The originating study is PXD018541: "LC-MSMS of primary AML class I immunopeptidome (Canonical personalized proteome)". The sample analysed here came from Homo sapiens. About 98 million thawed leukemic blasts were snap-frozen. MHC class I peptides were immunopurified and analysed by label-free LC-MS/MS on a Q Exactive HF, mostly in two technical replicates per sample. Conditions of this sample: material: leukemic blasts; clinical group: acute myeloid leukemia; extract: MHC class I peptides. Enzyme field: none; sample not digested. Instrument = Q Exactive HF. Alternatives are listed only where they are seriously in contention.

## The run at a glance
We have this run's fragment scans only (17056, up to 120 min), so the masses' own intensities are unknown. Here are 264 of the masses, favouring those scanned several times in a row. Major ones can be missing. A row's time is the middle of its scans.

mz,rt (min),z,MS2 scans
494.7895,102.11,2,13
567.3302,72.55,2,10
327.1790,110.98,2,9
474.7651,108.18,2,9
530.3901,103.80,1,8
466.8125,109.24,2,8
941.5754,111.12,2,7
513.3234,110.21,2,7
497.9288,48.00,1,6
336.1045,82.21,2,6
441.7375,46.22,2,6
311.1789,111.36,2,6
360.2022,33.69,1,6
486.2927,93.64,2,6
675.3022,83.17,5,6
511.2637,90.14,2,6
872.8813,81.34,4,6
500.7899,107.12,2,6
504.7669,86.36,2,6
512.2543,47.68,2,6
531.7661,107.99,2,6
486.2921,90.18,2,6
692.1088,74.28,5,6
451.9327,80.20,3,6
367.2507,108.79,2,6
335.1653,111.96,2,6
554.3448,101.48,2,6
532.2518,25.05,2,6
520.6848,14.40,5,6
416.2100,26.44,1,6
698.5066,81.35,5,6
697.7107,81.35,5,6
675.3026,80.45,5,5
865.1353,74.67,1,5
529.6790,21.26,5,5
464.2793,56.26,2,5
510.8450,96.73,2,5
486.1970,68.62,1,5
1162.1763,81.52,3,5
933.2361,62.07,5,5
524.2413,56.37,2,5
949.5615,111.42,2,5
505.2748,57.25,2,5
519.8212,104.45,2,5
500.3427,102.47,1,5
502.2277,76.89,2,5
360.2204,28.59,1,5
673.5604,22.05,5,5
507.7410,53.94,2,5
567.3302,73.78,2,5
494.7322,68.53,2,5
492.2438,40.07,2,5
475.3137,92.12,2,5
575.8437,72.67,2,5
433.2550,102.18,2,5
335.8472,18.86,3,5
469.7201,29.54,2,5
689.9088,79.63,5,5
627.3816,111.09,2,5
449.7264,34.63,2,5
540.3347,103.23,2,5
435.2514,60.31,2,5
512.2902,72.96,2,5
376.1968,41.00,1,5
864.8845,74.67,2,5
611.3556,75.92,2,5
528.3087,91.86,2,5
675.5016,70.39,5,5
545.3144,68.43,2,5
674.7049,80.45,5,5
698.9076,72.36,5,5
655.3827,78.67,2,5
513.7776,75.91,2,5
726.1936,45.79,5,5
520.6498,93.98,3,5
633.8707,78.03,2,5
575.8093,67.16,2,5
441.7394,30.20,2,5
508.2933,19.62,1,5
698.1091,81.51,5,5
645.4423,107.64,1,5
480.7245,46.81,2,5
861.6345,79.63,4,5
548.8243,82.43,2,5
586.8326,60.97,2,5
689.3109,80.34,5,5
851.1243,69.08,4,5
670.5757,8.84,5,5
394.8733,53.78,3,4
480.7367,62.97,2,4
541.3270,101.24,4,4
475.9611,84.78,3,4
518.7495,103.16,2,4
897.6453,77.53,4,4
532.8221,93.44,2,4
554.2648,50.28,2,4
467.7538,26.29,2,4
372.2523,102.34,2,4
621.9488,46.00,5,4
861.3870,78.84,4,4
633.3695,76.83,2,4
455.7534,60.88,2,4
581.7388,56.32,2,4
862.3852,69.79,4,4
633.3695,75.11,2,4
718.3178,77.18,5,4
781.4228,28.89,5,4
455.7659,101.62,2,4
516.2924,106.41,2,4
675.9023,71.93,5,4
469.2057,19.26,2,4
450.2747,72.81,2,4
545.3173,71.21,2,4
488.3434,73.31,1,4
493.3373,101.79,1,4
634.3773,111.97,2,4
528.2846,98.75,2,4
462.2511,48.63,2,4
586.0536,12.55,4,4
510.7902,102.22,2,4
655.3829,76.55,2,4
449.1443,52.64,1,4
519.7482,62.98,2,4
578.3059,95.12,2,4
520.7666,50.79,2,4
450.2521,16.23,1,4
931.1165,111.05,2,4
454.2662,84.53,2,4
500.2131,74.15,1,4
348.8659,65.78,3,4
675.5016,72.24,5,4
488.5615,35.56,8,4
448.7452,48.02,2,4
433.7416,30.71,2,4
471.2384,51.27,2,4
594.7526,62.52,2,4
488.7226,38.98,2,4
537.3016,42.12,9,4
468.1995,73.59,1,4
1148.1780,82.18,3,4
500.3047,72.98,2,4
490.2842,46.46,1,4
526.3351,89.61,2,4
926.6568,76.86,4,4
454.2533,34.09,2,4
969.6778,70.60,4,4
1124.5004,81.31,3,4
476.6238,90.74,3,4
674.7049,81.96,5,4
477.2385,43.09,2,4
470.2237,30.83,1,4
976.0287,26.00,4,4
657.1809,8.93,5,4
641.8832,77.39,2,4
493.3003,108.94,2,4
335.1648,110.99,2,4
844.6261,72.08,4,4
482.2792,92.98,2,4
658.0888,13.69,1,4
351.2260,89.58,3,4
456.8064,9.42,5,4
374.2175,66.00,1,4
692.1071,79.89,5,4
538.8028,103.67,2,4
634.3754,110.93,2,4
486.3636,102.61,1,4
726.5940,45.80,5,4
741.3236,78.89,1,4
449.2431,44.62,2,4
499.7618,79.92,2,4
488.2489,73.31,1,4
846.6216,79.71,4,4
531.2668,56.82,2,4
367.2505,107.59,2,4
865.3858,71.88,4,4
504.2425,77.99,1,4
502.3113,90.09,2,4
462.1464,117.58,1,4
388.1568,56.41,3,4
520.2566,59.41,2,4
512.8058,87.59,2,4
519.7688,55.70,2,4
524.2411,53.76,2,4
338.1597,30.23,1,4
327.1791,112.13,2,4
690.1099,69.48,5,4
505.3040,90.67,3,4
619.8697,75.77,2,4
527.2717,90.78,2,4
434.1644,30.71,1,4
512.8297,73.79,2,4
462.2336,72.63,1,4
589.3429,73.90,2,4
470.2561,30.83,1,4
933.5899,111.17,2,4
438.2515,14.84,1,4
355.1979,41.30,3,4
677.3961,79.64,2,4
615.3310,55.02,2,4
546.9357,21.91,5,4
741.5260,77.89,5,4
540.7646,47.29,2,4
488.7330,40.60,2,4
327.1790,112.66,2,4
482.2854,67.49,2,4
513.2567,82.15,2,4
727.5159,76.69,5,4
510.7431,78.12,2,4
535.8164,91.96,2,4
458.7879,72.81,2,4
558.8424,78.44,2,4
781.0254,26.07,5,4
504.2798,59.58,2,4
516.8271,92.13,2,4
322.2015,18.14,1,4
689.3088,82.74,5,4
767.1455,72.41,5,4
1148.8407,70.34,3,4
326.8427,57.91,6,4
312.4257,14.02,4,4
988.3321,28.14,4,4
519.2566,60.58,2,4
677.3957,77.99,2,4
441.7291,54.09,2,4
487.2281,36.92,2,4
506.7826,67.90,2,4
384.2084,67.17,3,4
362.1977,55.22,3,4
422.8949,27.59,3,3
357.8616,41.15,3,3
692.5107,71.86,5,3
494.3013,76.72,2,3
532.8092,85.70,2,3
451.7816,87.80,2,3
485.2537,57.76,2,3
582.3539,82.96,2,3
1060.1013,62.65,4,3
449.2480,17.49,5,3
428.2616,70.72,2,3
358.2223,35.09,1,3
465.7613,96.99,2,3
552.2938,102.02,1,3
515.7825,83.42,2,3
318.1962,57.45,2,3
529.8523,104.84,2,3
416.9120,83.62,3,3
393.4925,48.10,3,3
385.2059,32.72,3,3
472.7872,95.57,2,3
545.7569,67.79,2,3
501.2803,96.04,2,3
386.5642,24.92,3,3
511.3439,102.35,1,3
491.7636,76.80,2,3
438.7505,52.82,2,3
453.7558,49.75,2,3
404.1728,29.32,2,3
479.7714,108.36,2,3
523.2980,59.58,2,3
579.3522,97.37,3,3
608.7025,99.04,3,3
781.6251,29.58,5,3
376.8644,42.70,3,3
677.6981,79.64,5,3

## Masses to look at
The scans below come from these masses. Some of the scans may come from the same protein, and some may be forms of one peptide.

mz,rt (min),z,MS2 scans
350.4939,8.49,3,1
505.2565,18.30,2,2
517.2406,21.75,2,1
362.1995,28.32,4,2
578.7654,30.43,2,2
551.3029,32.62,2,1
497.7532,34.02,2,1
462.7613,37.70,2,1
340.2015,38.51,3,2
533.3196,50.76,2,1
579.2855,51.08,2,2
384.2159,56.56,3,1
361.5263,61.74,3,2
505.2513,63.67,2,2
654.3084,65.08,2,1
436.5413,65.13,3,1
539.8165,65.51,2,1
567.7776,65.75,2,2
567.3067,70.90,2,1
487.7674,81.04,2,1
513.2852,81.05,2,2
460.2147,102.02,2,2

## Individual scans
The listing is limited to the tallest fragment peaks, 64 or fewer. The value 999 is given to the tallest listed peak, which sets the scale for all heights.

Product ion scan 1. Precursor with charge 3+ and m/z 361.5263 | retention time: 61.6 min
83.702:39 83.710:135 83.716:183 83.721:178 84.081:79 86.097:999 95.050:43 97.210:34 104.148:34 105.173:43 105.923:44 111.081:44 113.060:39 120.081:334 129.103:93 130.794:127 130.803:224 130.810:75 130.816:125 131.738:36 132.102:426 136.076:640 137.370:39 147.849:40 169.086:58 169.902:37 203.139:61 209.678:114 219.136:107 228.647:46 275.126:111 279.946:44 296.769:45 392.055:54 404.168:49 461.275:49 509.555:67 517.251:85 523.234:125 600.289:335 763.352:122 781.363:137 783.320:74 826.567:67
Proposed sequence: HHEITYVAL (secure, 99%)
From: eIF-2-alpha kinase GCN2 (EIF2AK4, Q9P2K8)
Labelled peaks: 86.097 [imm L/I]; 136.076 [imm Y]; 132.102 [y1]; 600.289 [b5-18]; 781.363 [b6]; 763.352 [b6-18]; 275.126 [b2]; 517.251 [b4]; 203.139 [y2]; 404.168 [b3]

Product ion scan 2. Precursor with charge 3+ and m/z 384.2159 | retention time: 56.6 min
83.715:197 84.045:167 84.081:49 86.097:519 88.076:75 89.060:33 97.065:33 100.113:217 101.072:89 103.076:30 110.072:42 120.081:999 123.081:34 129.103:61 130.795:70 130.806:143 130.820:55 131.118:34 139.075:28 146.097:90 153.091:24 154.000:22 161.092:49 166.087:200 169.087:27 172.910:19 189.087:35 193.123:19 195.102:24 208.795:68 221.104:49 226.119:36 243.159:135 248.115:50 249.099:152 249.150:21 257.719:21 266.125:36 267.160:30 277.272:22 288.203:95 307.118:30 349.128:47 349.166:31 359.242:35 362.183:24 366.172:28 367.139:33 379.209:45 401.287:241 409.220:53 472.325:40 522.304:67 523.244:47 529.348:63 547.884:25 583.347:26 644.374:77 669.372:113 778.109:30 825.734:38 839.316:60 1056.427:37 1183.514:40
Proposed sequence: QHIQDGALRL (secure, 99%)
From: Mannosyl-oligosaccharide glucosidase (MOGS, Q13724)
Labelled peaks: 86.097 [imm L/I]; 401.287 [y3]; 84.045 [imm Q-17]; 249.099 [b2-17]; 288.203 [y2]; 101.072 [a1]; 644.374 [y6]; 529.348 [y5]; 248.115 [b2-18]; 379.209 [b3]; 110.072 [imm H]; 472.325 [y4]; 266.125 [b2]; 362.183 [b3-17]

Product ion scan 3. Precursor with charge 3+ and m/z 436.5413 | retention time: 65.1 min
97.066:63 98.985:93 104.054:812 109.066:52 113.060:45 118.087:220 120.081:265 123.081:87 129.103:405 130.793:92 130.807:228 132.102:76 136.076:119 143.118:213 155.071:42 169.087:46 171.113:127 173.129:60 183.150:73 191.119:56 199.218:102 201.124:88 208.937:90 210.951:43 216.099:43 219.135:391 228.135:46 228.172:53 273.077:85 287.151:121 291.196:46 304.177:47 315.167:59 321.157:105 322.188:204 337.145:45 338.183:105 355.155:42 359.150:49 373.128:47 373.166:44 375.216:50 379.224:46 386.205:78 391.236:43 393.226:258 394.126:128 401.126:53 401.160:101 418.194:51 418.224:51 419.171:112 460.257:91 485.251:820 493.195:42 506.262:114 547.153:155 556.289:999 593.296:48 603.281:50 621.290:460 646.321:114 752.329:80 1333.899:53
Proposed sequence: KVYDDMAFRY (secure, 99%)
From: Putative lipid scramblase CLPTM1 (CLPTM1, O96005)
Labelled peaks: 556.289 [y4]; 485.251 [y3]; 104.054 [imm M]; 621.290 [b5]; 120.081 [imm F]; 394.126 [int(YDD)]; 136.076 [imm Y]; 506.262 [b4]; 321.157 [y2-17]; 338.183 [y2]; 752.329 [b6]; 228.172 [b2]; 603.281 [b5-18]; 375.216 [int(AFR)]; 593.296 [a5]; 304.177 [int(FR)]; 391.236 [b3]; 493.195 [int(VYDD)]

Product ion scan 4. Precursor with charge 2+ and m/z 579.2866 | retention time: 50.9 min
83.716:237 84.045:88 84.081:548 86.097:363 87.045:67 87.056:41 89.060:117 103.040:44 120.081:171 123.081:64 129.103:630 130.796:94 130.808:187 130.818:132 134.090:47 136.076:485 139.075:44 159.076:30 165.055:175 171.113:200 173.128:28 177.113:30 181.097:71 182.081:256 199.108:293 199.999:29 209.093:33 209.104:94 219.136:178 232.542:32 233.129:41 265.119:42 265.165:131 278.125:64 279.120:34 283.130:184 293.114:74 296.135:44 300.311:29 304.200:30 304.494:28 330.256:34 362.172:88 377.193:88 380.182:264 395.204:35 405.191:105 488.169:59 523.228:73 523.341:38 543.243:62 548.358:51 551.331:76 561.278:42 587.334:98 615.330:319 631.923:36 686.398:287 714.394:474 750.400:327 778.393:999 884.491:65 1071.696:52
Proposed sequence: RTM[Oxidation]PIYPTY (secure, 99%)
From: NFX1-type zinc finger-containing protein 1 (ZNFX1, Q9P2E3)
Labelled peaks: 778.393 [b6]; 136.076 [imm Y]; 714.394 [b6-64]; 86.097 [imm L/I]; 750.400 [a6]; 615.330 [b5]; 380.182 [y3]; 182.081 [y1]; 283.130 [y2]; 405.191 [b3]; 587.334 [a5]; 362.172 [y3-18]; 551.331 [b5-64]; 543.243 [y4]; 265.119 [y2-18]

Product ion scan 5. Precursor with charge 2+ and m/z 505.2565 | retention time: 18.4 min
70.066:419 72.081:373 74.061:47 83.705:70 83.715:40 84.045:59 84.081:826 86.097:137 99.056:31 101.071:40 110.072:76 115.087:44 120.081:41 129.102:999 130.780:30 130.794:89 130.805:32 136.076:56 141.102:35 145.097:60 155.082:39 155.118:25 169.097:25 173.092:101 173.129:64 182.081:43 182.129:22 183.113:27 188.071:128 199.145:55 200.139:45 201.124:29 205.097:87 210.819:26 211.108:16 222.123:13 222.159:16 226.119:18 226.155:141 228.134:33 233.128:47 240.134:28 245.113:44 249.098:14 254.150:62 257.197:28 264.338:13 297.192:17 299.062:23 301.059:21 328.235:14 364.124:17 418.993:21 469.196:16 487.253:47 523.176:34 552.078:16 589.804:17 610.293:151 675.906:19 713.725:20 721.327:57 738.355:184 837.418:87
Proposed sequence: ATVQSRGQY (secure, 99%)
From: Fc receptor-like protein 6 (FCRL6, Q6DN72)
Labelled peaks: 72.081 [imm V]; 738.355 [y6]; 610.293 [y5]; 173.092 [b2]; 837.418 [y7]; 254.150 [b3-18]; 145.097 [a2]; 84.045 [imm Q-17]; 721.327 [y6-17]; 136.076 [imm Y]; 74.061 [imm T]; 487.253 [b5]; 182.081 [y1]; 101.071 [imm Q]; 155.082 [b2-18]

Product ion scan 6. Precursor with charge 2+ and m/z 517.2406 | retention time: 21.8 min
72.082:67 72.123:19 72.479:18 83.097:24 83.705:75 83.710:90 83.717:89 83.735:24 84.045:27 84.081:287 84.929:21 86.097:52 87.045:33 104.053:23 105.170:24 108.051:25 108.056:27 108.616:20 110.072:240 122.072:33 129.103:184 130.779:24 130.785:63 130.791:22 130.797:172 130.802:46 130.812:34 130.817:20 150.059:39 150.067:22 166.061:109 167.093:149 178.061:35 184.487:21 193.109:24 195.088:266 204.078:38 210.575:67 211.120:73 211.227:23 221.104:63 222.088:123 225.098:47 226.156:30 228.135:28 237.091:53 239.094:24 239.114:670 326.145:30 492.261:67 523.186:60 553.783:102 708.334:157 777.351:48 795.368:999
Proposed sequence: THSTDRVSM (secure, 99%)
From: Palladin (PALLD, Q8WX93)
Labelled peaks: 795.368 [y7]; 239.114 [b2]; 110.072 [imm H]; 708.334 [y6]; 211.120 [a2]; 72.082 [imm V]; 492.261 [y4]; 221.104 [b2-18]; 237.091 [y2]; 777.351 [y7-18]; 225.098 [int(HS)]; 150.059 [y1]; 326.145 [b3]; 104.053 [imm M]

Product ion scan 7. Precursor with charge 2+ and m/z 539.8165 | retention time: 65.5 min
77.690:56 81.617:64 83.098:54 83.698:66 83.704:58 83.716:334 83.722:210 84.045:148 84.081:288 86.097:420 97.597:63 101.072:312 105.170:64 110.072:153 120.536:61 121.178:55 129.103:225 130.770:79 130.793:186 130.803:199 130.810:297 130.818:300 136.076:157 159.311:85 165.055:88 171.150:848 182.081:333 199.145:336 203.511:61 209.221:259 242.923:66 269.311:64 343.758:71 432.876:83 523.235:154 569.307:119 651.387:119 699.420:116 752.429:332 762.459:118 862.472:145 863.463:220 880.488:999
Proposed sequence: VVQTLRSLY (secure, 99%)
From: Nipped-B-like protein (NIPBL, Q6KC79)
Labelled peaks: 880.488 [y7]; 171.150 [a2]; 86.097 [imm L/I]; 199.145 [b2]; 182.081 [y1]; 752.429 [y6]; 101.072 [imm Q]; 863.463 [y7-17]; 136.076 [imm Y]; 84.045 [imm Q-17]; 862.472 [y7-18]; 651.387 [y5]

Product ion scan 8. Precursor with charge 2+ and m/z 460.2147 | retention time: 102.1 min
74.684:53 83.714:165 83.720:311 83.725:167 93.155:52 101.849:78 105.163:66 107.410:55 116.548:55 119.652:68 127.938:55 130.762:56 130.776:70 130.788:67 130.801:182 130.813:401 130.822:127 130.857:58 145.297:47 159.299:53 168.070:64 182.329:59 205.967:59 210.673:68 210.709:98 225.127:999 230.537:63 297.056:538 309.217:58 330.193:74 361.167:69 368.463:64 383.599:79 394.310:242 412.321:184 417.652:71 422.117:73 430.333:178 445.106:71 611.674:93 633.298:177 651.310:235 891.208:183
Proposed sequence: unidentified

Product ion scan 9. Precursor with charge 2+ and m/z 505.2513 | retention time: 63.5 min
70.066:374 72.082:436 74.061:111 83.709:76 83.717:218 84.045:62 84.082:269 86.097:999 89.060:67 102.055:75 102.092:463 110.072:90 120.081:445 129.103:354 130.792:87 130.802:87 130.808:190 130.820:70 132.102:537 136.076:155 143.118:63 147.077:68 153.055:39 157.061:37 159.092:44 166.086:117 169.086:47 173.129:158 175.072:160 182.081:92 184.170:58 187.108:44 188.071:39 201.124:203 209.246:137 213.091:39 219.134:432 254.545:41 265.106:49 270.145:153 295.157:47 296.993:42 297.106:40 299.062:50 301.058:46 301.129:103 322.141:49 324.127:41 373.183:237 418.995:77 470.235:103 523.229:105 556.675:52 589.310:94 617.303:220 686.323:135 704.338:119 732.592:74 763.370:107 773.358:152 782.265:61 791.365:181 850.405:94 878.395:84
Proposed sequence: TRDPFSSSL (secure, 99%)
From: ATP-dependent RNA helicase DHX30 (DHX30, Q7L2E3)
Labelled peaks: 86.097 [imm L/I]; 132.102 [y1]; 120.081 [imm F]; 219.134 [y2]; 70.066 [imm P]; 373.183 [b3]; 617.303 [b5]; 201.124 [y2-18]; 791.365 [b7]; 175.072 [int(SS)]; 773.358 [b7-18]; 686.323 [b6-18]; 704.338 [b6]; 74.061 [a1]; 763.370 [a7]; 470.235 [b4]; 850.405 [a8]; 589.310 [a5]; 878.395 [b8]; 147.077 [int(SS-28)]; 322.141 [int(FSS)]; 157.061 [int(SS-18)]

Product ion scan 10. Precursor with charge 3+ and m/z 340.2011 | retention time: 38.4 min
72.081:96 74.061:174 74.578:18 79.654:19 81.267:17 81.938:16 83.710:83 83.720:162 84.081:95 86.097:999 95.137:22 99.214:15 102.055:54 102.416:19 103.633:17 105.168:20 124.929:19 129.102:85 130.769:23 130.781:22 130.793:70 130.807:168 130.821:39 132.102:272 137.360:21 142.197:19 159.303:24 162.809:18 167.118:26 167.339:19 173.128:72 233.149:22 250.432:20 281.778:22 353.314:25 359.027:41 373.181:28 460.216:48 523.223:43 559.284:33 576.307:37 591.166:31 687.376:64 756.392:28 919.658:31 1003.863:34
Proposed sequence: TRDSVKTVL (secure, 98%)
From: Nucleoporin NUP188 (NUP188, Q5SRE5)
Labelled peaks: 86.097 [imm L/I]; 132.102 [y1]; 74.061 [a1]; 72.081 [imm V]; 84.081 [imm K-17]; 687.376 [b6]; 460.216 [b4]; 559.284 [b5]; 373.181 [b3]

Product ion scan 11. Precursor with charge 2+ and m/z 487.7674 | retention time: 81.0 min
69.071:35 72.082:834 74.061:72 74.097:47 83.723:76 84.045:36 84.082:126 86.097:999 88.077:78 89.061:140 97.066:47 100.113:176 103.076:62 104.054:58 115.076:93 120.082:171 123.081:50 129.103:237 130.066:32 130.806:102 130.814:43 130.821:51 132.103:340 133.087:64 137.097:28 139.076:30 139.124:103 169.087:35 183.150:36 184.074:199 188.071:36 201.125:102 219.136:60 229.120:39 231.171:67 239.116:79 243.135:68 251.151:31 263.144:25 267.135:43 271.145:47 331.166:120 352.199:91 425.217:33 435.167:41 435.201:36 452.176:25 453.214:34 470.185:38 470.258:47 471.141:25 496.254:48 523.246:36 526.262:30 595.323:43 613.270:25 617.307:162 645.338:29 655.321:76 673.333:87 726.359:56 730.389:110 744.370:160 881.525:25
Proposed sequence: THLSSFAVL (secure, 99%)
From: Adhesion G protein-coupled receptor E2 (ADGRE2, Q9UHX3)
Labelled peaks: 86.097 [imm L/I]; 72.082 [imm V]; 132.103 [y1]; 120.082 [imm F]; 744.370 [b7]; 201.125 [int(LS)]; 352.199 [b3]; 673.333 [b6]; 239.116 [b2]; 655.321 [b6-18]; 74.061 [a1]; 231.171 [y2]; 726.359 [b7-18]; 425.217 [int(HLSS)]; 251.151 [int(HL)]; 526.262 [b5]; 645.338 [a6]

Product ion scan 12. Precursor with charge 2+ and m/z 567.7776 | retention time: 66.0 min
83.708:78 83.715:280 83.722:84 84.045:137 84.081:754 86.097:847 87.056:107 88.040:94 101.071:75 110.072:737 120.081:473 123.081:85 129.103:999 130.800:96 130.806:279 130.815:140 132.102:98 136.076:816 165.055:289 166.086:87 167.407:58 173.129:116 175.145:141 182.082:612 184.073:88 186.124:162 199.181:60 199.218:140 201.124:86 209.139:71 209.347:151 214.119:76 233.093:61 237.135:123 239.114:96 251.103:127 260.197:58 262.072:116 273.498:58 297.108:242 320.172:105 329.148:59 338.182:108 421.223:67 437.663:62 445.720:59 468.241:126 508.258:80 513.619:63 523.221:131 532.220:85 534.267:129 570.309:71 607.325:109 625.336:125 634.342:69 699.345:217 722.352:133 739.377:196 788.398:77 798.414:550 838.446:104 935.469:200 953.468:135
Proposed sequence: KFYSVNVDY (secure, 99%)
From: Cytochrome c oxidase subunit NDUFA4 (NDUFA4, O00483)
Labelled peaks: 136.076 [imm Y]; 84.081 [imm K-17]; 182.082 [y1]; 120.081 [imm F]; 297.108 [y2]; 935.469 [b8-18]; 739.377 [b6]; 953.468 [b8]; 722.352 [b6-17]; 625.336 [b5]; 607.325 [b5-18]; 87.056 [imm N]; 838.446 [b7]; 88.040 [imm D]; 508.258 [b4-18]; 421.223 [b3-18]; 329.148 [int(NVD)]

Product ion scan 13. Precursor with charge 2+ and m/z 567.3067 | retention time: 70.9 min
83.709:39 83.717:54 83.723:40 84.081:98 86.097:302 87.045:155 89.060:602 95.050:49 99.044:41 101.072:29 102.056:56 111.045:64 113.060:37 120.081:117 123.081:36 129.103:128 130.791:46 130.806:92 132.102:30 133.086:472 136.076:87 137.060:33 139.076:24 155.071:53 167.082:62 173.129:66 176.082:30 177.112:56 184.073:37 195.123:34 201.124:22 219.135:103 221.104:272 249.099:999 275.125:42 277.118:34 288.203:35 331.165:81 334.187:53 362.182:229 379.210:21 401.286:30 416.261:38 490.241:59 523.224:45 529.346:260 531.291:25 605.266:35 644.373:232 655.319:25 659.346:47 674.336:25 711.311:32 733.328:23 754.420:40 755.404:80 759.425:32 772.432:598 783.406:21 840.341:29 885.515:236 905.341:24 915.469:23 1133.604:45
Compared with scan 2, the neutral mass is about 17.03 Da lighter. The peaks in common include scan 2's y2, y3, y5 and y6. Moved by the same mass: that scan's b2 to 249.099, b3 to 362.182.
Proposed sequence: [Gln->pyro-Glu]-QHIQDGALRL (secure, 99%)
From: Mannosyl-oligosaccharide glucosidase (MOGS, Q13724)
Labelled peaks: 249.099 [b2]; 772.432 [y7]; 86.097 [imm L/I]; 221.104 [a2]; 529.346 [y5]; 885.515 [y8]; 644.373 [y6]; 362.182 [b3]; 755.404 [y7-17]; 490.241 [b4]; 334.187 [a3]; 1133.604 [prec]; 754.420 [y7-18]; 288.203 [y2]; 605.266 [b5]; 132.102 [y1]; 401.286 [y3]; 101.072 [imm Q]; 733.328 [b7]; 379.210 [int(HIQ)]

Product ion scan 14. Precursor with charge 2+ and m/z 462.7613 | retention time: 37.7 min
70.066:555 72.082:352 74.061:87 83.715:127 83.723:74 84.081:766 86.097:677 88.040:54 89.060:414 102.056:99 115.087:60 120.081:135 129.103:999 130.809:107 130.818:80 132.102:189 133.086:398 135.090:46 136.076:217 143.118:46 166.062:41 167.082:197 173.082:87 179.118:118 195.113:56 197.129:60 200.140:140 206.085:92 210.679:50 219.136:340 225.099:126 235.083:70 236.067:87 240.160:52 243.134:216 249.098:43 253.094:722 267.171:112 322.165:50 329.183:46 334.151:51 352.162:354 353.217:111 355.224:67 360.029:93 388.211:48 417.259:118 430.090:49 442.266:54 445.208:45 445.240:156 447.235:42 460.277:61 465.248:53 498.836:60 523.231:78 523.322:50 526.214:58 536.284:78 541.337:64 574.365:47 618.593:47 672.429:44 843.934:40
Proposed sequence: DHVIAKEL (secure, 98%)
From: RalA-binding protein 1 (RALBP1, Q15311)
Labelled peaks: 84.081 [imm K-17]; 253.094 [b2]; 86.097 [imm L/I]; 352.162 [b3]; 72.082 [imm V]; 243.134 [y2-18]; 132.102 [y1]; 225.099 [a2]; 102.056 [imm E]; 536.284 [b5]; 235.083 [b2-18]; 460.277 [y4]; 442.266 [y4-18]; 88.040 [a1]; 465.248 [b4]; 334.151 [b3-18]; 388.211 [b7-18(2+)]; 329.183 [int(AKE)]; 672.429 [y6]; 447.235 [b4-18]

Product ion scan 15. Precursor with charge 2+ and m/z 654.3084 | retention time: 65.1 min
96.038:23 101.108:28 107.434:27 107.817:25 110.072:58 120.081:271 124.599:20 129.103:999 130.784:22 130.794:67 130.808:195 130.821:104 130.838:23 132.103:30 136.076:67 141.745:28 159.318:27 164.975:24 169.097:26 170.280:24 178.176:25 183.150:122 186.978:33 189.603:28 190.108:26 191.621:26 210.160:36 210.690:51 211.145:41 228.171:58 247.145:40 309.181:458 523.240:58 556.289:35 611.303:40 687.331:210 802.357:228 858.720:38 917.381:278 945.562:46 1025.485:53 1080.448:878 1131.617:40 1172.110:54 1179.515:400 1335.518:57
Proposed sequence: KVYDDMAFRY (secure, 99%)
From: Putative lipid scramblase CLPTM1 (CLPTM1, O96005)
Labelled peaks: 1080.448 [y8]; 1179.515 [y9]; 917.381 [y7]; 120.081 [imm F]; 802.357 [y6]; 687.331 [y5]; 136.076 [imm Y]; 228.171 [b2]; 211.145 [b2-17]; 210.160 [b2-18]; 556.289 [y4]; 101.108 [a1]

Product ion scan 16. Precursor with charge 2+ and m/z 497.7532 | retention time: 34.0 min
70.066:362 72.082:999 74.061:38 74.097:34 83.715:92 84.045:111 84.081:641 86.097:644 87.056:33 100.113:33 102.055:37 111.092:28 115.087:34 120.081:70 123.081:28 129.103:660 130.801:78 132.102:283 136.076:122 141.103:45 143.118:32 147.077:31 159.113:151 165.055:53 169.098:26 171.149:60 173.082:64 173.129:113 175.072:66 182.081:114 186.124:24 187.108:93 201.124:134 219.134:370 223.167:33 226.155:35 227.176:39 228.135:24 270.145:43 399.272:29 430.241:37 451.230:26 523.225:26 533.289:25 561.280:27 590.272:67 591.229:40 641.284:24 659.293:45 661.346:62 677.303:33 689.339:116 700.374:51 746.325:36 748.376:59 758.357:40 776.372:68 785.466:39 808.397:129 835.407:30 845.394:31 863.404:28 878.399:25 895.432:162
Proposed sequence: VSSRMQSSI (secure, 99%)
From: Ubiquitin carboxyl-terminal hydrolase 9X (USP9X, Q93008)
Labelled peaks: 72.082 [imm V]; 86.097 [imm L/I]; 219.134 [y2]; 132.102 [y1]; 895.432 [y8]; 159.113 [a2]; 201.124 [y2-18]; 808.397 [y7]; 689.339 [b6]; 84.045 [imm Q-17]; 187.108 [b2]; 776.372 [b7]; 175.072 [int(SS)]; 661.346 [a6]; 748.376 [a7]; 758.357 [b7-18]; 430.241 [b4]; 845.394 [b8-18]; 147.077 [int(SS-28)]; 835.407 [a8]; 863.404 [b8]; 561.280 [b5]; 169.098 [b2-18]; 878.399 [y8-17]; 533.289 [a5]

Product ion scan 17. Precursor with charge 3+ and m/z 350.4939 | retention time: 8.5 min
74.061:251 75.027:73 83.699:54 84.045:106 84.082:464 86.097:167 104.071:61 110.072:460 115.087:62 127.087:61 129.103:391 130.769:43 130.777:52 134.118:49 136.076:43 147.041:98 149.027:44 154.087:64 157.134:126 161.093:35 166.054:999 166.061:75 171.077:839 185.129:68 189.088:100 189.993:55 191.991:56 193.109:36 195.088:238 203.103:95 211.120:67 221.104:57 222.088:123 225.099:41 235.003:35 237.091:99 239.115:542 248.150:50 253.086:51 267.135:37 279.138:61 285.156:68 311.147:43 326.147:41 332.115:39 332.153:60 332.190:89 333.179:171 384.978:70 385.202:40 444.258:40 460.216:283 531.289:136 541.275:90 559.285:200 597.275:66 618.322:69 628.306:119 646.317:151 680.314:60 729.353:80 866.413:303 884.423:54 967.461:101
Compared with scan 6, the neutral mass is about 15.99 Da heavier. Shared peaks include scan 6's b2 and b3. Shifted by that mass: scan 6's y1 to 166.054, y2 to 253.086.
Proposed sequence: THSTDRVSM[Oxidation] (secure, 99%)
From: Palladin (PALLD, Q8WX93)
Labelled peaks: 166.054 [y1]; 239.115 [b2]; 110.072 [imm H]; 866.413 [b8-18]; 460.216 [int(STDR)]; 74.061 [a1]; 559.285 [y5-64]; 189.088 [y2-64]; 211.120 [a2]; 680.314 [b6-18]; 221.104 [b2-18]; 884.423 [b8]; 253.086 [y2]; 326.147 [b3]; 444.258 [y4-64]

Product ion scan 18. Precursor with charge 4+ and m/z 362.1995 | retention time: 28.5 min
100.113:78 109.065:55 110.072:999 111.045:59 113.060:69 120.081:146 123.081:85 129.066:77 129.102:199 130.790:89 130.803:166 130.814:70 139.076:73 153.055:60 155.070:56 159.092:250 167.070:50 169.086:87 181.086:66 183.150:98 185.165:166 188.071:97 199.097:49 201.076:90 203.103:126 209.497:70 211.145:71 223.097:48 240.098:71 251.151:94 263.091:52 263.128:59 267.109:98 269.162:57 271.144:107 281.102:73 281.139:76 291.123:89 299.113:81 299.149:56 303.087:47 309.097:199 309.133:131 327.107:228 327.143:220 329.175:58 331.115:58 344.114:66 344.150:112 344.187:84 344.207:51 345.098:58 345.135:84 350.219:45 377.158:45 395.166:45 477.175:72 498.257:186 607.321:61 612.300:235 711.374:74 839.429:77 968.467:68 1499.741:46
Proposed sequence: KVIHEQVNHRW (secure, 99%)
From: DNA topoisomerase 2-alpha (TOP2A, P11388)
Labelled peaks: 110.072 [imm H]; 159.092 [imm W]; 612.300 [y4]; 498.257 [y3]; 839.429 [y6]; 711.374 [y5]; 211.145 [b2-17]; 968.467 [y7]; 350.219 [int(VIH)]; 395.166 [int(HEQ)]; 377.158 [int(HEQ-18)]

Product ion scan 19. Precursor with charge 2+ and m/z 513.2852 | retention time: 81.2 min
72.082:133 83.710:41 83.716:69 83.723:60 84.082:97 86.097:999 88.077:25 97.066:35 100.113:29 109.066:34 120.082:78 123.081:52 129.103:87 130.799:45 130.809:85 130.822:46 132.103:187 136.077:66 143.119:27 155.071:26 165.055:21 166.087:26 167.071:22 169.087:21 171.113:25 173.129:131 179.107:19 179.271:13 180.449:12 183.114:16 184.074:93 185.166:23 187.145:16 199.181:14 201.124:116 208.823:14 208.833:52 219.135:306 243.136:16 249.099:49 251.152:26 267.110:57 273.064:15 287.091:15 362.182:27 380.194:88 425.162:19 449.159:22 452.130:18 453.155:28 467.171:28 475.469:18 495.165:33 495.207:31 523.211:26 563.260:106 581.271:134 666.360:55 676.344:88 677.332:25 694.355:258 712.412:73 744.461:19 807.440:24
Proposed sequence: EHISNIISL (secure, 99%)
From: NFX1-type zinc finger-containing protein 1 (ZNFX1, Q9P2E3)
Labelled peaks: 86.097 [imm L/I]; 219.135 [y2]; 694.355 [b6]; 132.103 [y1]; 581.271 [b5]; 201.124 [y2-18]; 563.260 [b5-18]; 380.194 [b3]; 676.344 [b6-18]; 267.110 [b2]; 666.360 [a6]; 249.099 [b2-18]; 362.182 [b3-18]; 251.152 [int(HI)]; 677.332 [b6-17]; 807.440 [b7]

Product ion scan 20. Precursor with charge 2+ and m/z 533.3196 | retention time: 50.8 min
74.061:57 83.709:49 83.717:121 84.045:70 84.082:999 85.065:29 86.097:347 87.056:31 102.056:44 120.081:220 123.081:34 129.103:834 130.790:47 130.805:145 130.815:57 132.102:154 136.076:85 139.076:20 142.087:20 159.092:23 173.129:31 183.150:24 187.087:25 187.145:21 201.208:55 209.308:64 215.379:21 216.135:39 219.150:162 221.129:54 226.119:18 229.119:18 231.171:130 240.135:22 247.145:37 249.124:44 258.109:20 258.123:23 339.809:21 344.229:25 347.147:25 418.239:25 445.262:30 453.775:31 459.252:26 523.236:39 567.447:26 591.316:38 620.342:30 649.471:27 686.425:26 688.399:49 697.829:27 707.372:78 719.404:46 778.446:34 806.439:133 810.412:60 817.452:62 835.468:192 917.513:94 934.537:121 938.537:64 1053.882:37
Proposed sequence: KSKKDTFVL (secure, 99%)
From: Mis18-binding protein 1 (MIS18BP1, Q6P0N0)
Labelled peaks: 84.082 [imm K-17]; 86.097 [imm L/I]; 120.081 [imm F]; 835.468 [b7]; 132.102 [y1]; 231.171 [y2]; 934.537 [b8]; 917.513 [b8-17]; 817.452 [b7-18]; 74.061 [imm T]; 688.399 [b6]; 216.135 [b2]; 344.229 [b3]; 418.239 [b7(2+)]

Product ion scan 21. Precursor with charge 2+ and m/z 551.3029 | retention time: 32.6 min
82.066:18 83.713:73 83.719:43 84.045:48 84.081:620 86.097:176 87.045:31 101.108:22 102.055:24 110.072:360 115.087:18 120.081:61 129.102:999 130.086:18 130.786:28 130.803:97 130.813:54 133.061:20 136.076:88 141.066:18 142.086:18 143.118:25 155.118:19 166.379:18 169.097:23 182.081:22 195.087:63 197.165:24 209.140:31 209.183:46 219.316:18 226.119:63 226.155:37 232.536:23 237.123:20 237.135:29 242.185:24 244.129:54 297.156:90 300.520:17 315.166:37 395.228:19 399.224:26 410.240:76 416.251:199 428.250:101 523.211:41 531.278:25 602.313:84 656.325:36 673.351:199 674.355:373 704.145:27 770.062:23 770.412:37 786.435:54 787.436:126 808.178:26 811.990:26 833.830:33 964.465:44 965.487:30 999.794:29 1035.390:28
Proposed sequence: none found

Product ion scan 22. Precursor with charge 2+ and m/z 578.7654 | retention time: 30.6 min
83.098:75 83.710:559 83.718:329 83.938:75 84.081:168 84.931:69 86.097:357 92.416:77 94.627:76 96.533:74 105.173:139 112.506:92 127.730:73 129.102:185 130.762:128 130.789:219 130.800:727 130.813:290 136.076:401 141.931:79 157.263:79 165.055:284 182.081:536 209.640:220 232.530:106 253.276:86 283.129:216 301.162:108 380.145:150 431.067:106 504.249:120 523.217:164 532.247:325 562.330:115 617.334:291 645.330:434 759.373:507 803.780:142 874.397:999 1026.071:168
Proposed sequence: GSRGSSLNDTY (secure, 98%)
From: E3 ubiquitin-protein ligase MARCHF7 (MARCHF7, Q9H992)
Labelled peaks: 874.397 [b9]; 182.081 [y1]; 759.373 [b8]; 645.330 [b7]; 136.076 [imm Y]; 86.097 [imm L/I]; 532.247 [b6]; 617.334 [a7]; 283.129 [y2]; 380.145 [y3-18]; 504.249 [a6]; 301.162 [b3]

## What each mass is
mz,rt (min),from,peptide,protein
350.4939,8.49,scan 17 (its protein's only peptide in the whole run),THSTDRVSM[Oxidation],PALLD (rests on one peptide)
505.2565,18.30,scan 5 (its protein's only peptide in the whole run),ATVQSRGQY,FCRL6 (rests on one peptide)
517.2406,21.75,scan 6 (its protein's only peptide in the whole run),THSTDRVSM,PALLD (rests on one peptide)
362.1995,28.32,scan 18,KVIHEQVNHRW,TOP2A
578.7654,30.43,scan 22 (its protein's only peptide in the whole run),GSRGSSLNDTY,MARCHF7 (rests on one peptide)
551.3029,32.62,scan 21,not assigned,-
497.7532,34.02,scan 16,VSSRMQSSI,USP9X
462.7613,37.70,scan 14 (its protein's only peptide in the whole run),DHVIAKEL,RALBP1 (rests on one peptide)
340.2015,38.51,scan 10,TRDSVKTVL,NUP188
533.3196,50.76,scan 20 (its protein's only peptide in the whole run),KSKKDTFVL,MIS18BP1 (rests on one peptide)
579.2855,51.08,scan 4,RTM[Oxidation]PIYPTY,ZNFX1
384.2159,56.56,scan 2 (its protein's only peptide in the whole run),QHIQDGALRL,MOGS (rests on one peptide)
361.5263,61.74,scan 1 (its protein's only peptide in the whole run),HHEITYVAL,EIF2AK4 (rests on one peptide)
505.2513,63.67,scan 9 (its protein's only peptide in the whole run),TRDPFSSSL,DHX30 (rests on one peptide)
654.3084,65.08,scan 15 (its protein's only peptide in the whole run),KVYDDMAFRY,CLPTM1 (rests on one peptide)
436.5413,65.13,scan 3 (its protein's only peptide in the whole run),KVYDDMAFRY,CLPTM1 (rests on one peptide)
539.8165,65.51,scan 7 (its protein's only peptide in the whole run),VVQTLRSLY,NIPBL (rests on one peptide)
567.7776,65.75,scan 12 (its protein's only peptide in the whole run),KFYSVNVDY,NDUFA4 (rests on one peptide)
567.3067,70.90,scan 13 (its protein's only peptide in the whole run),[Gln->pyro-Glu]-QHIQDGALRL,MOGS (rests on one peptide)
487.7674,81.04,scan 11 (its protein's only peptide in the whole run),THLSSFAVL,ADGRE2 (rests on one peptide)
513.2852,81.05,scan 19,EHISNIISL,ZNFX1
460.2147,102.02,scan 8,not assigned,-

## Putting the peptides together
- Scans 4 and 19: 2 peptides of NFX1-type zinc finger-containing protein 1 (ZNFX1, Q9P2E3). These scans cover residues 242-250 and 334-342 of its 1918 residues.